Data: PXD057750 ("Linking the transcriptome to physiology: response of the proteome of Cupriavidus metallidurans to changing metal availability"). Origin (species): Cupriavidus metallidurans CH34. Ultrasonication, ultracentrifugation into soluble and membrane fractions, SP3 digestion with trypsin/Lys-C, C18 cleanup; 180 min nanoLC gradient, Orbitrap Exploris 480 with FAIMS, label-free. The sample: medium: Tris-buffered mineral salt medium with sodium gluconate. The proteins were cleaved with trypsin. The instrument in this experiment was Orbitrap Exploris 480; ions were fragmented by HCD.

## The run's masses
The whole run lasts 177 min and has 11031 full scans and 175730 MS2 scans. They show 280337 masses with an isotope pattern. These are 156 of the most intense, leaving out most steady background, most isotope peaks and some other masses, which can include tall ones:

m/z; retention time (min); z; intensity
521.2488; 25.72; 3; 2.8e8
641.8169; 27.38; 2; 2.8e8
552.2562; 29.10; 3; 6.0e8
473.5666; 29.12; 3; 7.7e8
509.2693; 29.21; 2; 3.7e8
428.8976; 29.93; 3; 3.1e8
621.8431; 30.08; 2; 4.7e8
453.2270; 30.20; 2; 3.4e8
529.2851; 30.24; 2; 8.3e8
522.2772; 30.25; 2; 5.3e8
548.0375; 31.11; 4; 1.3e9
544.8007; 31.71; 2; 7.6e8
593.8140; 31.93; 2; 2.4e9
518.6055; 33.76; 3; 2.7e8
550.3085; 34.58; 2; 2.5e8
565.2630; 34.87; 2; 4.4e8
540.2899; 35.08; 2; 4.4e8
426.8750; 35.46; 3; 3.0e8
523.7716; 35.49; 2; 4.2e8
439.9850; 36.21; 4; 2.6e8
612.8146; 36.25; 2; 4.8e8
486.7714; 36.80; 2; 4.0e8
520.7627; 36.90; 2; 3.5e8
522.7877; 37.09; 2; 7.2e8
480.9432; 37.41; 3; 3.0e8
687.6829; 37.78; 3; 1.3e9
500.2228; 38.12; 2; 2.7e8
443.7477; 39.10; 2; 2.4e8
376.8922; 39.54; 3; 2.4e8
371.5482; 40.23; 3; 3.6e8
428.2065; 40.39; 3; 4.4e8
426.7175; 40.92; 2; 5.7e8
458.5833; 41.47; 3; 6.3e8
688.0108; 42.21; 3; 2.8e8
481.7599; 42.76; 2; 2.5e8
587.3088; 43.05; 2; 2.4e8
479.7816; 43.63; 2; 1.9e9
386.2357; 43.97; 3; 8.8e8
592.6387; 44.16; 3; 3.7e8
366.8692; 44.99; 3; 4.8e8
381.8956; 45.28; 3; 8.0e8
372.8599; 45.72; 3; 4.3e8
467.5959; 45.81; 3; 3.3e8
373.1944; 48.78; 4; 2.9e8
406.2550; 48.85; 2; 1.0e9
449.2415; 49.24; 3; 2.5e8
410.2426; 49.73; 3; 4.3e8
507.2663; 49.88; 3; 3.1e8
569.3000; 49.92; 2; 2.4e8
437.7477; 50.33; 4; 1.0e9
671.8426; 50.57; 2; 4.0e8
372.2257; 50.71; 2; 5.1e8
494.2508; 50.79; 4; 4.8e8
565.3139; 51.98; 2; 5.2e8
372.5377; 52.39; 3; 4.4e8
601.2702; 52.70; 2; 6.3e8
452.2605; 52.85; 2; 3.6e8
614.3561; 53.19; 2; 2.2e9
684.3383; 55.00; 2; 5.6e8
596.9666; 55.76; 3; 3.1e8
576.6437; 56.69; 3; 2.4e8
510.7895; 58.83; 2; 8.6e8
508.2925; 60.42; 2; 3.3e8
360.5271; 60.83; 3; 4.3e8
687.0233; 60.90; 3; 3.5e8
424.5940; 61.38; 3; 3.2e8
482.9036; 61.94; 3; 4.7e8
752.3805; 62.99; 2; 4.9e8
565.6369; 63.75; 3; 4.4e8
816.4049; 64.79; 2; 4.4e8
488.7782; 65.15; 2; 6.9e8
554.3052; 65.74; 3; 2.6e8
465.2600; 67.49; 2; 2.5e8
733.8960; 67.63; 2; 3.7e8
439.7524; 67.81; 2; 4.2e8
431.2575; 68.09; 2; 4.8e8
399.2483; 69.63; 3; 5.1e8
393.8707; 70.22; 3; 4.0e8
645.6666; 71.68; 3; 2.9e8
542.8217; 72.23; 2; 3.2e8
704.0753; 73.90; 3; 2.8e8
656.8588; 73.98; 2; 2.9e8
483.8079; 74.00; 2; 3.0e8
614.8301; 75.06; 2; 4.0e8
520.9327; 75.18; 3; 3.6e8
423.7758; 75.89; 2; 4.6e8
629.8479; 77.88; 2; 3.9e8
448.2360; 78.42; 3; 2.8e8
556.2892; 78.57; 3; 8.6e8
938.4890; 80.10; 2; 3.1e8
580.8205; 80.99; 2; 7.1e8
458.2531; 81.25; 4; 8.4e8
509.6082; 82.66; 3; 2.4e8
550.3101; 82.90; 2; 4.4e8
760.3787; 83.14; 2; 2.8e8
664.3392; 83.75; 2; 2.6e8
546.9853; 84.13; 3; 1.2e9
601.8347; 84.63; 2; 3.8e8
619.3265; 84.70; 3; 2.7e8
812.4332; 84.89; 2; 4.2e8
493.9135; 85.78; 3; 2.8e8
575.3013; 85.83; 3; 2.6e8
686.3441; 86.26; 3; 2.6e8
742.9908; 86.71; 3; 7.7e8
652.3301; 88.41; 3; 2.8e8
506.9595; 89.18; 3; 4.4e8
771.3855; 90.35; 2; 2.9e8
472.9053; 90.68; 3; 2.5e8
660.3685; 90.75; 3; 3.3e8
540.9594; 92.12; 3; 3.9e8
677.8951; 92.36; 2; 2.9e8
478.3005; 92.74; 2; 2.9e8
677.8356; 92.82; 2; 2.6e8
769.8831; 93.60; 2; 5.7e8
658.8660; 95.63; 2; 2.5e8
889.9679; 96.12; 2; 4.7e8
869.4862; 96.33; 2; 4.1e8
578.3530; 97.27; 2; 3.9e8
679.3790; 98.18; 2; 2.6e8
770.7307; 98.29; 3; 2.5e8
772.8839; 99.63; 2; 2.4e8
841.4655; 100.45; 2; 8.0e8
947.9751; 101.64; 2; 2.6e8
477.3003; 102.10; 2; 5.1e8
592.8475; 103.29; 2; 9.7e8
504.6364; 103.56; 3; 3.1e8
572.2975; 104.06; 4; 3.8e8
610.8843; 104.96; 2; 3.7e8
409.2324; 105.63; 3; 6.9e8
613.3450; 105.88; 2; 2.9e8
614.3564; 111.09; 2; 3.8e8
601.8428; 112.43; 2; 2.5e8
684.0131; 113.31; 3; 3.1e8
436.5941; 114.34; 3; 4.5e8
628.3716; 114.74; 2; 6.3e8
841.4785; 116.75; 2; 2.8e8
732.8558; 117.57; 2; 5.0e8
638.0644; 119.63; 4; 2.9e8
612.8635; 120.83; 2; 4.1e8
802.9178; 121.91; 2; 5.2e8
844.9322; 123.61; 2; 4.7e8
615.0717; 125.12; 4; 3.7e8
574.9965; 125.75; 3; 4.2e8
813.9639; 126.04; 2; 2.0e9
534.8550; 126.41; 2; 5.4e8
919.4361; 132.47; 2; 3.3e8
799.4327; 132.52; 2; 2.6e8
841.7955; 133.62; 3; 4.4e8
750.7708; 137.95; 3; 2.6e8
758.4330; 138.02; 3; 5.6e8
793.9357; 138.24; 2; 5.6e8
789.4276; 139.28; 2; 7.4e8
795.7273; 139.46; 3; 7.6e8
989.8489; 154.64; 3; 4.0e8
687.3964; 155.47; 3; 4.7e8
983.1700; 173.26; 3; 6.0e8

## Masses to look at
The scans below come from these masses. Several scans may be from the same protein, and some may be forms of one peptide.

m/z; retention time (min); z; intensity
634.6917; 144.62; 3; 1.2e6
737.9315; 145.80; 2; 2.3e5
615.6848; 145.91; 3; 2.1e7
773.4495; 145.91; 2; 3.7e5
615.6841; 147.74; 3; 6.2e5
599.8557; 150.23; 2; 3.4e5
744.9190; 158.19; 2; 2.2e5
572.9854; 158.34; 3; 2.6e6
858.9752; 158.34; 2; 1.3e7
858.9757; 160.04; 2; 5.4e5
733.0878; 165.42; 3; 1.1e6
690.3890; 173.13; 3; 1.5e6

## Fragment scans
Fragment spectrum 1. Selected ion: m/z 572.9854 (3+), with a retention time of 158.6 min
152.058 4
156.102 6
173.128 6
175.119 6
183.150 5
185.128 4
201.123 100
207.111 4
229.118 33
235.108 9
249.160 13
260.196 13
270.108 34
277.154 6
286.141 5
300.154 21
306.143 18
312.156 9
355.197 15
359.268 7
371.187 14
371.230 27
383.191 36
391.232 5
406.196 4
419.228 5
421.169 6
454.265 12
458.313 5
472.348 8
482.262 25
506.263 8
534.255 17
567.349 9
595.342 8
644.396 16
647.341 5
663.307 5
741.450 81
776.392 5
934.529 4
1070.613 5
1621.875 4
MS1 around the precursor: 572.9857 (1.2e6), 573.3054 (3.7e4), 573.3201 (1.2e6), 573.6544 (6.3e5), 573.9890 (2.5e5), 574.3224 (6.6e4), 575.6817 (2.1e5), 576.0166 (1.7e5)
Call: DIAAYIESLPGDLVLK
Chance of being right: 0.99
Protein: Cytochrome c553 (Rmet_0988, Q1LPQ2)
Fragment annotation: internal IA at 185.128, a2 at 201.123, internal AY-CO at 207.111, b2 at 229.118, internal AY at 235.108, internal YI-CO at 249.160, y2 at 260.196, internal PGD at 270.108, internal YI at 277.154, internal GDL at 286.141, b3 at 300.154, internal AAY at 306.143, internal SLPG at 355.197, y3 at 359.268, b4 at 371.187, y7²⁺ at 371.230, internal LPGD at 383.191, internal YIE at 406.196, internal IAAY at 419.228, y4 at 472.348, internal PGDLV at 482.262, a5 at 506.263, b5 at 534.255, internal PGDLVL at 595.342, y6 at 644.396, b6 at 647.341, y7 at 741.450, y10 at 1070.613

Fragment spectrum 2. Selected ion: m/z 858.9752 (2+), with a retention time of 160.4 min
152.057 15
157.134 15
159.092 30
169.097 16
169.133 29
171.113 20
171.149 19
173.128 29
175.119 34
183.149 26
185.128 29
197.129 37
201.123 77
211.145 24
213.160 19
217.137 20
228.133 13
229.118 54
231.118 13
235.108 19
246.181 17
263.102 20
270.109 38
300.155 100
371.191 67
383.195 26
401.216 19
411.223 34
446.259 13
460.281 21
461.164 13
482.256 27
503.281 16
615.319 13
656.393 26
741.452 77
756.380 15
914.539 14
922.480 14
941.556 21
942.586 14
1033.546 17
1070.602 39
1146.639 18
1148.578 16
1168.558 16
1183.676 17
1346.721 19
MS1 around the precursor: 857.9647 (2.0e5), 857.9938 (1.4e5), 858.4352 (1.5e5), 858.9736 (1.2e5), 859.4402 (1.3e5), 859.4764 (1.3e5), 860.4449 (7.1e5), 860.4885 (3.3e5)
Same neutral mass as scan 1, in a different charge state, but 2 min later. Shared peaks include scan 1's b2, b3, b4, y7 and y10.
Call: DIAAYIESLPGDLVLK
Chance of being right: 0.90
Protein: Cytochrome c553 (Rmet_0988, Q1LPQ2)
Fragment annotation: a2 at 201.123, b2 at 229.118, internal PGD at 270.109, b3 at 300.155, b4 at 371.191, internal PGDLV at 482.256, y7 at 741.452, y9 at 941.556, y10 at 1070.602, y11 at 1183.676

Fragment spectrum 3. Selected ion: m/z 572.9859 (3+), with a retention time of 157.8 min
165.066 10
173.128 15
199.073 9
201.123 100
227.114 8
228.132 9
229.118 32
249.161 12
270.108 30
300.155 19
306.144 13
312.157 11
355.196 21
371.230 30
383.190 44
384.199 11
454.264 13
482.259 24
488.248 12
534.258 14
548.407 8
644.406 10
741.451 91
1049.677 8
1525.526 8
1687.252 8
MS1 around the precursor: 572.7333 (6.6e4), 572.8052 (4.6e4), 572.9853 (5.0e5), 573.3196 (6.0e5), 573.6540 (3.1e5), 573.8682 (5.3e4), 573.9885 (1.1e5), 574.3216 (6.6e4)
The same neutral mass as scan 2, in a different charge state, but 3 min earlier. The peaks in common include that scan's b2, b3 and y7.
Call: DIAAYIESLPGDLVLK
Chance of being right: 0.90
Protein: Cytochrome c553 (Rmet_0988, Q1LPQ2)
Fragment annotation: a2 at 201.123, b2 at 229.118, internal PGD at 270.108, b3 at 300.155, internal AAY at 306.144, internal SLPG at 355.196, y7²⁺ at 371.230, internal LPGD at 383.190, internal PGDLV at 482.259, b5 at 534.258, y7 at 741.451

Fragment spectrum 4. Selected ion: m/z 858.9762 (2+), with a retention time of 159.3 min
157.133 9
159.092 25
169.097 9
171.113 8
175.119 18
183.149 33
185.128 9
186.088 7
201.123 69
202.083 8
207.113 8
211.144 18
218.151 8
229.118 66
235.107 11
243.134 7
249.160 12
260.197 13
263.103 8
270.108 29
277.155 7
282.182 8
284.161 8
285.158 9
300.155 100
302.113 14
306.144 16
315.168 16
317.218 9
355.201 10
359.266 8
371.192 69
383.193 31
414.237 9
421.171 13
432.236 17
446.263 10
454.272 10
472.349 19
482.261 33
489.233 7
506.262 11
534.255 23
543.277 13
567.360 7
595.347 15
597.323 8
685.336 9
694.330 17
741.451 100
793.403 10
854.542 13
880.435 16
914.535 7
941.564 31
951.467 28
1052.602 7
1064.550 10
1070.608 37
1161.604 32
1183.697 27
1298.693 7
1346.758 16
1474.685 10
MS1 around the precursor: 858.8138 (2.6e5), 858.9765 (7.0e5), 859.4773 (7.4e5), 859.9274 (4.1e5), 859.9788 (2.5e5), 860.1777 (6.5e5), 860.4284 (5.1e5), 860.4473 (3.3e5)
The same neutral mass as scan 3, in a different charge state, but 2 min later. The peaks in common include that scan's b2, b3, b5 and y7.
Call: DIAAYIESLPGDLVLK
Chance of being right: 0.99
Protein: Cytochrome c553 (Rmet_0988, Q1LPQ2)
Fragment annotation: internal IA-CO at 157.133, internal LP-CO at 183.149, internal IA at 185.128, a2 at 201.123, internal AY-CO at 207.113, internal LP at 211.144, b2 at 229.118, internal AY at 235.107, internal IE at 243.134, internal YI-CO at 249.160, y2 at 260.197, internal PGD at 270.108, internal YI at 277.155, b3 at 300.155, internal AAY at 306.144, y3 at 359.266, b4 at 371.192, internal LPGD at 383.193, y4 at 472.349, internal PGDLV at 482.261, a5 at 506.262, b5 at 534.255, internal PGDLVL at 595.347, y7 at 741.451, y8 at 854.542, y9 at 941.564, y10-H2O at 1052.602, y10 at 1070.608, y11 at 1183.697, y12 at 1346.758

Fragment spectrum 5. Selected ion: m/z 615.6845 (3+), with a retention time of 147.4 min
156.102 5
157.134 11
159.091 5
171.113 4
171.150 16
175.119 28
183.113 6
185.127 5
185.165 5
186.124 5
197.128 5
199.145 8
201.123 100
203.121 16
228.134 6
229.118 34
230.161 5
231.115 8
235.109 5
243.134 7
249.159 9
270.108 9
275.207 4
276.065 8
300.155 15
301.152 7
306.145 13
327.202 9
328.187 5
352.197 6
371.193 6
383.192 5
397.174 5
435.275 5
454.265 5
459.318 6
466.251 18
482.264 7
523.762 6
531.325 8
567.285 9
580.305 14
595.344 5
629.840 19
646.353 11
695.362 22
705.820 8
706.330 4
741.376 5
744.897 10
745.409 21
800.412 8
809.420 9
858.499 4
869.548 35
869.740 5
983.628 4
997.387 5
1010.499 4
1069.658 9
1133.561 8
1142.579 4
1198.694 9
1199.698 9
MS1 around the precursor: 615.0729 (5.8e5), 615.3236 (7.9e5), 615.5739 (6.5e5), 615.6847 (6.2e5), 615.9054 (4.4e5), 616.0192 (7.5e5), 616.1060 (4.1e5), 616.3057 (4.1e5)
Against scan 4, this peptide measures about 128.09 Da heavier. The peaks in common include that scan's b2, b3 and b4. Shifted by that mass: scan 4's y7 to 869.548 (y8 here), y9 to 1069.658 (y10 here), y10 to 1198.694 (y11 here).
Call: DIAAYIESLPGDLVLKK
Chance of being right: 0.90
Protein: Cytochrome c553 (Rmet_0988, Q1LPQ2)
Fragment annotation: a2 at 201.123, b2 at 229.118, internal PGD at 270.108, y2 at 275.207, b3 at 300.155, internal AAY at 306.145, internal DLV at 328.187, b4 at 371.193, internal LPGD at 383.192, y8²⁺ at 435.275, internal PGDLVL at 595.344, y8 at 869.548, y10 at 1069.658, y11 at 1198.694, y11 iso1 at 1199.698

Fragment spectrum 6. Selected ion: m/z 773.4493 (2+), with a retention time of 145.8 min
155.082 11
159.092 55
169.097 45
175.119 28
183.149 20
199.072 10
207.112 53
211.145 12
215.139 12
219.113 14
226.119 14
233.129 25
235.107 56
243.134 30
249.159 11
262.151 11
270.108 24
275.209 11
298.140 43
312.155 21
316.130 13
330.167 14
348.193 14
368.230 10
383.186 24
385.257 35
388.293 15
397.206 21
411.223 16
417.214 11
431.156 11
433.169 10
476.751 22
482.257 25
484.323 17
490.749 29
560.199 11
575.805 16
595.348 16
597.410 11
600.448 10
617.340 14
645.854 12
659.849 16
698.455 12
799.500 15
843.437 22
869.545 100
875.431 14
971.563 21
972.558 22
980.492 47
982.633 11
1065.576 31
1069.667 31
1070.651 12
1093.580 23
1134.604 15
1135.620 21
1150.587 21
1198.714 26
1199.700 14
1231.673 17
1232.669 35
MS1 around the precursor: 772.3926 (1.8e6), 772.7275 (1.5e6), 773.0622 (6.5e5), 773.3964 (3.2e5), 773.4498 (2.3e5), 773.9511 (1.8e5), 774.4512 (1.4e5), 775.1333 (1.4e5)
Relative to scan 5, this peptide measures about 299.15 Da lighter. The peaks in common include scan 5's y2, y8, y10 and y11.
Call: AYIESLPGDLVLKK
Chance of being right: 0.99
Protein: Cytochrome c553 (Rmet_0988, Q1LPQ2)
Fragment annotation: a2 at 207.112, b2 at 235.107, internal PGD at 270.108, y2 at 275.209, internal IES-H2O at 312.155, internal IES at 330.167, b3 at 348.193, y3 at 388.293, internal PGDLVL at 595.348, y5 at 600.448, y6-NH3 at 698.455, y8 at 869.545, y9 at 982.633, y10 at 1069.667, y11 at 1198.714

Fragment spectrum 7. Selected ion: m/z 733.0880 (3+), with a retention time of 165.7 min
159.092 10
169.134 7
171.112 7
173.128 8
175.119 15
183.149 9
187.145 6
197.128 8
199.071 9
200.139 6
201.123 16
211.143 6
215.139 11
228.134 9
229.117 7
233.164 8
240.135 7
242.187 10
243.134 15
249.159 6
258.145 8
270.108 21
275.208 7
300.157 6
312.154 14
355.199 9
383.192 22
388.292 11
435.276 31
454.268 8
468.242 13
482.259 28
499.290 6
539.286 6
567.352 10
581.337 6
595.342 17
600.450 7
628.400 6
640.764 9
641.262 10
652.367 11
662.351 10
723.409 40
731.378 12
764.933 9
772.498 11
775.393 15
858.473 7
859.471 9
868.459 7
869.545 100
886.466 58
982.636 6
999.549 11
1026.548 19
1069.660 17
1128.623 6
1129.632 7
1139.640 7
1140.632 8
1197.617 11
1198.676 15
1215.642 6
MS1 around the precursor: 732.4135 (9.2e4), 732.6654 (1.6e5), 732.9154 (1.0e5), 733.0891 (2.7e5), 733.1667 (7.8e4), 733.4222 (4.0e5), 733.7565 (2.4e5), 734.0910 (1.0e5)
Call: [Glu->pyro-Glu]-ELKDIAAYIESLPGDLVLKK
Chance of being right: 0.30
Protein: Cytochrome c553 (Rmet_0988, Q1LPQ2), if the peptide is right
Fragment annotation: internal SL-CO at 173.128, internal LP-CO at 183.149, a2 at 197.128, internal SL at 201.123, internal LP at 211.143, internal IE-CO at 215.139, internal DI at 229.117, internal LK at 242.187, internal IE at 243.134, internal PGD at 270.108, y2 at 275.208, internal DIA at 300.157, internal SLPG at 355.199, internal LPGD at 383.192, y3 at 388.292, y8²⁺ at 435.276, b4 at 468.242, internal PGDLV at 482.259, b5 at 581.337, internal PGDLVL at 595.342, y5 at 600.450, b6 at 652.367, b7 at 723.409, y14-NH3²⁺ at 764.933, y7 at 772.498, a8 at 858.473, b8-H2O at 868.459, y8 at 869.545, b8 at 886.466, y9 at 982.636, b9 at 999.549, y10 at 1069.660, b11-H2O at 1197.617, b11 at 1215.642

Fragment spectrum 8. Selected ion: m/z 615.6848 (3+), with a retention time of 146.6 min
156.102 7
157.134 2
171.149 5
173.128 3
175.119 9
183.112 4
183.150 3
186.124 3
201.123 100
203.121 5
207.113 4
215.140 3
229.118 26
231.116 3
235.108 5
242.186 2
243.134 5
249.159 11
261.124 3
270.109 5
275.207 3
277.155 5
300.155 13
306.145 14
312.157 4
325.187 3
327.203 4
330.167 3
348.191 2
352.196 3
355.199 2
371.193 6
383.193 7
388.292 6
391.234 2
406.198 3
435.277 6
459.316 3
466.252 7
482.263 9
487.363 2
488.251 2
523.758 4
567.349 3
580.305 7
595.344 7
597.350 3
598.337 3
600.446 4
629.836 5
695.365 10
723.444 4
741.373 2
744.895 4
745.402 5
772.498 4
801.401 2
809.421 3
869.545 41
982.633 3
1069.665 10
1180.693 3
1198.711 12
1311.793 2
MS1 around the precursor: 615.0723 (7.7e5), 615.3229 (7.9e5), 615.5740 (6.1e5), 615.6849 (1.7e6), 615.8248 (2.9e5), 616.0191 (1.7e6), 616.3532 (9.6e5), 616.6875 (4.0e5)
The same precursor as scan 5. Recurring here: that scan's b2, b3, b4, y2, y8, y8²⁺, y10 and y11.
Call: DIAAYIESLPGDLVLKK
Chance of being right: 0.99
Protein: Cytochrome c553 (Rmet_0988, Q1LPQ2)
Fragment annotation: a2 at 201.123, internal AY-CO at 207.113, internal IE-CO at 215.140, b2 at 229.118, internal AY at 235.108, internal LK at 242.186, internal IE at 243.134, internal YI-CO at 249.159, internal PGD at 270.109, y2 at 275.207, internal YI at 277.155, b3 at 300.155, internal AAY at 306.145, internal IES-H2O at 312.157, internal IES at 330.167, internal AYI at 348.191, internal SLPG at 355.199, b4 at 371.193, internal LPGD at 383.193, y3 at 388.292, internal YIE at 406.198, y8²⁺ at 435.277, internal PGDLV at 482.263, y4 at 487.363, internal PGDLVL at 595.344, y5 at 600.446, y7 at 772.498, y8 at 869.545, y9 at 982.633, y10 at 1069.665, y11-H2O at 1180.693, y11 at 1198.711, y12 at 1311.793

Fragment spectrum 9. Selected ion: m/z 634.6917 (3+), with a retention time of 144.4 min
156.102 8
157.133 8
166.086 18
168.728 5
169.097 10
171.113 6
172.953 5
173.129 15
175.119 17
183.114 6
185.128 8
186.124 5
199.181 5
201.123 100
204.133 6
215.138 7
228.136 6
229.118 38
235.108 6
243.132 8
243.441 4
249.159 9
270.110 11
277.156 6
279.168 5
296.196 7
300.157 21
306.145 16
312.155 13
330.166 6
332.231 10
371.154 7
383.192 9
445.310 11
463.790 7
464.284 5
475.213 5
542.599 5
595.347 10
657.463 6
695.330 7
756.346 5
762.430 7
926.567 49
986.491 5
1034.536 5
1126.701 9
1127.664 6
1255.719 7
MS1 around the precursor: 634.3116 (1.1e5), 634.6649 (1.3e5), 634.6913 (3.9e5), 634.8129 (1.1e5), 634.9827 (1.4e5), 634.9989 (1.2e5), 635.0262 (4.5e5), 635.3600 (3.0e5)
Compared with scan 8, this peptide measures about 57.02 Da heavier. The peaks in common include scan 8's b2 and b3. Shifted by that mass, divided by the ion's charge: scan 8's y2 to 332.231, y3 to 445.310, y5 to 657.463, y8 to 926.567, y8²⁺ to 463.790.
Call: DIAAYIESLPGDLVLKK[Carbamidomethyl]
Chance of being right: 0.70
Lower-ranked matches: DIAAYIESLPGDLVLK[Carbamidomethyl]K [0.05]
The doubt is over which residue is modified.
Protein: Cytochrome c553 (Rmet_0988, Q1LPQ2), if the peptide is right
Fragment annotation, taking the likeliest candidate: internal IA-CO at 157.133, internal IA at 185.128, y1-H2O at 186.124, a2 at 201.123, y1 at 204.133, internal IE-CO at 215.138, b2 at 229.118, internal AY at 235.108, internal IE at 243.132, internal YI-CO at 249.159, internal PGD at 270.110, internal YI at 277.156, b3 at 300.157, internal AAY at 306.145, internal IES-H2O at 312.155, internal IES at 330.166, y2 at 332.231, internal LPGD at 383.192, y3 at 445.310, y8²⁺ at 463.790, internal PGDLVL at 595.347, y5 at 657.463, y8 at 926.567, y10 at 1126.701, y11 at 1255.719

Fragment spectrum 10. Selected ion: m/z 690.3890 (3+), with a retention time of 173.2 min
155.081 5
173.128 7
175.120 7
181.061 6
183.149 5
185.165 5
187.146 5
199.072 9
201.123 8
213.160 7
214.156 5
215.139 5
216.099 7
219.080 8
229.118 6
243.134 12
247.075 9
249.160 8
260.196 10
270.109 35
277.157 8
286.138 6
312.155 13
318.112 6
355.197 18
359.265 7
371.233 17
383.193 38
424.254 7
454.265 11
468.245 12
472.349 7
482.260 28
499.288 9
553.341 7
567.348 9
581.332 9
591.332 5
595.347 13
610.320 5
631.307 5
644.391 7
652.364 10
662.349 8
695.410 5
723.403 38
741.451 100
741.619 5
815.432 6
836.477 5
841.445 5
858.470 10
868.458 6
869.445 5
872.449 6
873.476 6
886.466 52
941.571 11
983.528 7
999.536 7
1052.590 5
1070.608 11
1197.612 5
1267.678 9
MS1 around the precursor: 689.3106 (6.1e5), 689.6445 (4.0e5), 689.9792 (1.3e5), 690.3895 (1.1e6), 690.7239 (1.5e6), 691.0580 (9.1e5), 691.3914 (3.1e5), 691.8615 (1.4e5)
Against scan 4, this peptide measures about 352.21 Da heavier. Shared peaks include scan 4's y2, y3, y4, y7, y9 and y10. Shifted by that mass: that scan's b2 to 581.332 (b5 here), b3 to 652.364 (b6 here), b4 to 723.403 (b7 here), b5 to 886.466 (b8 here).
Call: ELKD[Dehydrated]IAAYIESLPGDLVLK
Chance of being right: 0.70
Lower-ranked matches: E[Dehydrated]LKDIAAYIESLPGDLVLK [0.10]
The doubt is over which residue is modified.
Protein: Cytochrome c553 (Rmet_0988, Q1LPQ2)
Fragment annotation, taking the likeliest candidate: internal PG at 155.081, internal SL-CO at 173.128, internal LV-CO at 185.165, internal SL at 201.123, internal LV at 213.160, a2 at 215.139, internal DL at 229.118, b2 at 243.134, internal YI-CO at 249.160, y2 at 260.196, internal PGD at 270.109, internal YI at 277.157, internal GDL at 286.138, internal SLPG at 355.197, y3 at 359.265, internal LPGD at 383.193, b4 at 468.245, y4 at 472.349, internal PGDLV at 482.260, b5 at 581.332, internal PGDLVL at 595.347, b6 at 652.364, a7 at 695.410, b7 at 723.403, y7 at 741.451, a8 at 858.470, b8-H2O at 868.458, b8-NH3 at 869.445, b8 at 886.466, y9 at 941.571, y10-H2O at 1052.590, y10 at 1070.608, b11-H2O at 1197.612

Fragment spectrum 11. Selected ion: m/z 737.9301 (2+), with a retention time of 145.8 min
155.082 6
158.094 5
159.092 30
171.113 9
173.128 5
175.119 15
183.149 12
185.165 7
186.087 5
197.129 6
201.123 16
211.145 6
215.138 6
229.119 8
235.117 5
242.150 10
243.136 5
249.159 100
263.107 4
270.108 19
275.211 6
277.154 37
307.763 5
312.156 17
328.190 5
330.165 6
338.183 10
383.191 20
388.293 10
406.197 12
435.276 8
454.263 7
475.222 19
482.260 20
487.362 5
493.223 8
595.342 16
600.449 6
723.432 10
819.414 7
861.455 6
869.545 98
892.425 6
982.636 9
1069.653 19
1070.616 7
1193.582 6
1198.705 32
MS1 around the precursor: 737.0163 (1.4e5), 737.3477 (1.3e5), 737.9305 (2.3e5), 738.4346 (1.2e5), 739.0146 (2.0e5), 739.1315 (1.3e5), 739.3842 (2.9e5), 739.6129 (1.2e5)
Compared with scan 6, the neutral mass is about 71.04 Da lighter. Shared peaks include scan 6's y2, y3, y5, y8, y9, y10 and y11. Shifted by that mass: scan 6's b3 to 277.154 (b2 here).
Call: YIESLPGDLVLKK
Chance of being right: 0.99
Protein: Cytochrome c553 (Rmet_0988, Q1LPQ2)
Fragment annotation: internal PG at 155.082, internal SL-CO at 173.128, internal LP-CO at 183.149, internal SL at 201.123, internal LP at 211.145, internal IE-CO at 215.138, internal DL at 229.119, internal IE at 243.136, a2 at 249.159, internal PGD at 270.108, y2 at 275.211, b2 at 277.154, internal IES-H2O at 312.156, internal IES at 330.165, internal LPGD at 383.191, y3 at 388.293, b3 at 406.197, y8²⁺ at 435.276, b4-H2O at 475.222, internal PGDLV at 482.260, y4 at 487.362, b4 at 493.223, internal PGDLVL at 595.342, y5 at 600.449, y8 at 869.545, y9 at 982.636, y10 at 1069.653, y11 at 1198.705

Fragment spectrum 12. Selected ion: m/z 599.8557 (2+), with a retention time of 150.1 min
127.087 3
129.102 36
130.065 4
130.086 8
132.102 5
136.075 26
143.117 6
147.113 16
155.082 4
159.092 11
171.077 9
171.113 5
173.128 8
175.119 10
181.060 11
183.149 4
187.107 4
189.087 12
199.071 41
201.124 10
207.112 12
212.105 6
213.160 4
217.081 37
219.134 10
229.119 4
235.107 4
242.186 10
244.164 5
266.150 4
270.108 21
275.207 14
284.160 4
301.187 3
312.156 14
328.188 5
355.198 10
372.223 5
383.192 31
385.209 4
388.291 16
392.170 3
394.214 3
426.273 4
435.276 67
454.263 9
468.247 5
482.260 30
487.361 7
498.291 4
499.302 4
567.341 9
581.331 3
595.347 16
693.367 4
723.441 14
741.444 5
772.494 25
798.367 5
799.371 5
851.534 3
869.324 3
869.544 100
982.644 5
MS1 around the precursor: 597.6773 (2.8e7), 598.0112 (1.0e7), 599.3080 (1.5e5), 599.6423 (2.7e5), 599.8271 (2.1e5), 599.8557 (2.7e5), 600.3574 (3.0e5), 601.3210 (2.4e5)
Compared with scan 11, the neutral mass is about 276.15 Da lighter. Recurring here: scan 11's y2, y3, y4, y8 and y8²⁺.
Call: ESLPGDLVLKK
Chance of being right: 0.99
Protein: Cytochrome c553 (Rmet_0988, Q1LPQ2)
Fragment annotation: internal PG-CO at 127.087, y1-H2O at 129.102, y1-NH3 at 130.086, y1 at 147.113, internal PG at 155.082, internal SL-CO at 173.128, a2 at 189.087, b2-H2O at 199.071, internal SL at 201.124, internal LV at 213.160, b2 at 217.081, internal DL at 229.119, internal LK at 242.186, internal PGD at 270.108, y2 at 275.207, b3-H2O at 312.156, internal DLV at 328.188, internal SLPG at 355.198, internal LPGD at 383.192, internal GDLV at 385.209, y3 at 388.291, y8-H2O²⁺ at 426.273, y8²⁺ at 435.276, internal PGDLV at 482.260, y4 at 487.361, internal PGDLVL at 595.347, y7 at 772.494, y8-H2O at 851.534, y8 at 869.544

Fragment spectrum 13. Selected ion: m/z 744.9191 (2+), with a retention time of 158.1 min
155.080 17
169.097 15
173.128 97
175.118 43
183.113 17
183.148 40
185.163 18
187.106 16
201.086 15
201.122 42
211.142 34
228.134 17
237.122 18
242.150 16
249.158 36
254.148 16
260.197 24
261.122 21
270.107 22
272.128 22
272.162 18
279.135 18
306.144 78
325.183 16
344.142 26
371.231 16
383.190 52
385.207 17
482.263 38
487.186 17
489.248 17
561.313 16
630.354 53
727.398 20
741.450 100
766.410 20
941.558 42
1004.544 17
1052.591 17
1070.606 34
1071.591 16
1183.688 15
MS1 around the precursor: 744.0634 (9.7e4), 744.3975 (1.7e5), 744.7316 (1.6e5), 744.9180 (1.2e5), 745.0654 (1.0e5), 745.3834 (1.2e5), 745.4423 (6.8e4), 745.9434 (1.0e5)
Relative to scan 1, the neutral mass is about 228.11 Da lighter. Shared peaks include that scan's y2, y7, y7²⁺ and y10. Moved by the same mass: that scan's b5 to 306.144 (b3 here).
Call: AAYIESLPGDLVLK
Chance of being right: 0.90
Protein: Cytochrome c553 (Rmet_0988, Q1LPQ2)
Fragment annotation: y2 at 260.197, internal PGD at 270.107, b3 at 306.144, y7²⁺ at 371.231, internal LPGD at 383.190, internal GDLV at 385.207, internal PGDLV at 482.263, y7 at 741.450, y9 at 941.558, y10-H2O at 1052.591, y10 at 1070.606, y11 at 1183.688

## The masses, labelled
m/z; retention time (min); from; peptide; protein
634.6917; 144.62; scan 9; DIAAYIESLPGDLVLKK[Carbamidomethyl] (uncertain); Cytochrome c553 (Q1LPQ2), if the peptide is right
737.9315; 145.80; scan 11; YIESLPGDLVLKK; Cytochrome c553 (Q1LPQ2)
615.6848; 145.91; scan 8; DIAAYIESLPGDLVLKK; Cytochrome c553 (Q1LPQ2)
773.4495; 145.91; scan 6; AYIESLPGDLVLKK; Cytochrome c553 (Q1LPQ2)
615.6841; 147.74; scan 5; DIAAYIESLPGDLVLKK; Cytochrome c553 (Q1LPQ2)
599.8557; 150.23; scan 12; ESLPGDLVLKK; Cytochrome c553 (Q1LPQ2)
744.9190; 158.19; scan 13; AAYIESLPGDLVLK; Cytochrome c553 (Q1LPQ2)
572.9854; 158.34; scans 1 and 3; DIAAYIESLPGDLVLK; Cytochrome c553 (Q1LPQ2)
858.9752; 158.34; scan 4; DIAAYIESLPGDLVLK; Cytochrome c553 (Q1LPQ2)
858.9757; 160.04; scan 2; DIAAYIESLPGDLVLK; Cytochrome c553 (Q1LPQ2)
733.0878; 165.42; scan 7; [Glu->pyro-Glu]-ELKDIAAYIESLPGDLVLKK (only a guess); Cytochrome c553 (Q1LPQ2), if the peptide is right
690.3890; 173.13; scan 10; ELKD[Dehydrated]IAAYIESLPGDLVLK (site uncertain); Cytochrome c553 (Q1LPQ2)

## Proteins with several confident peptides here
- Scans 1, 2, 3, 4, 5, 6, 8, 10, 11, 12 and 13: 7 peptides of Cytochrome c553 (Rmet_0988, Q1LPQ2). These scans cover residues 113-132 of its 132 residues. Scans 7 and 9 may belong here too.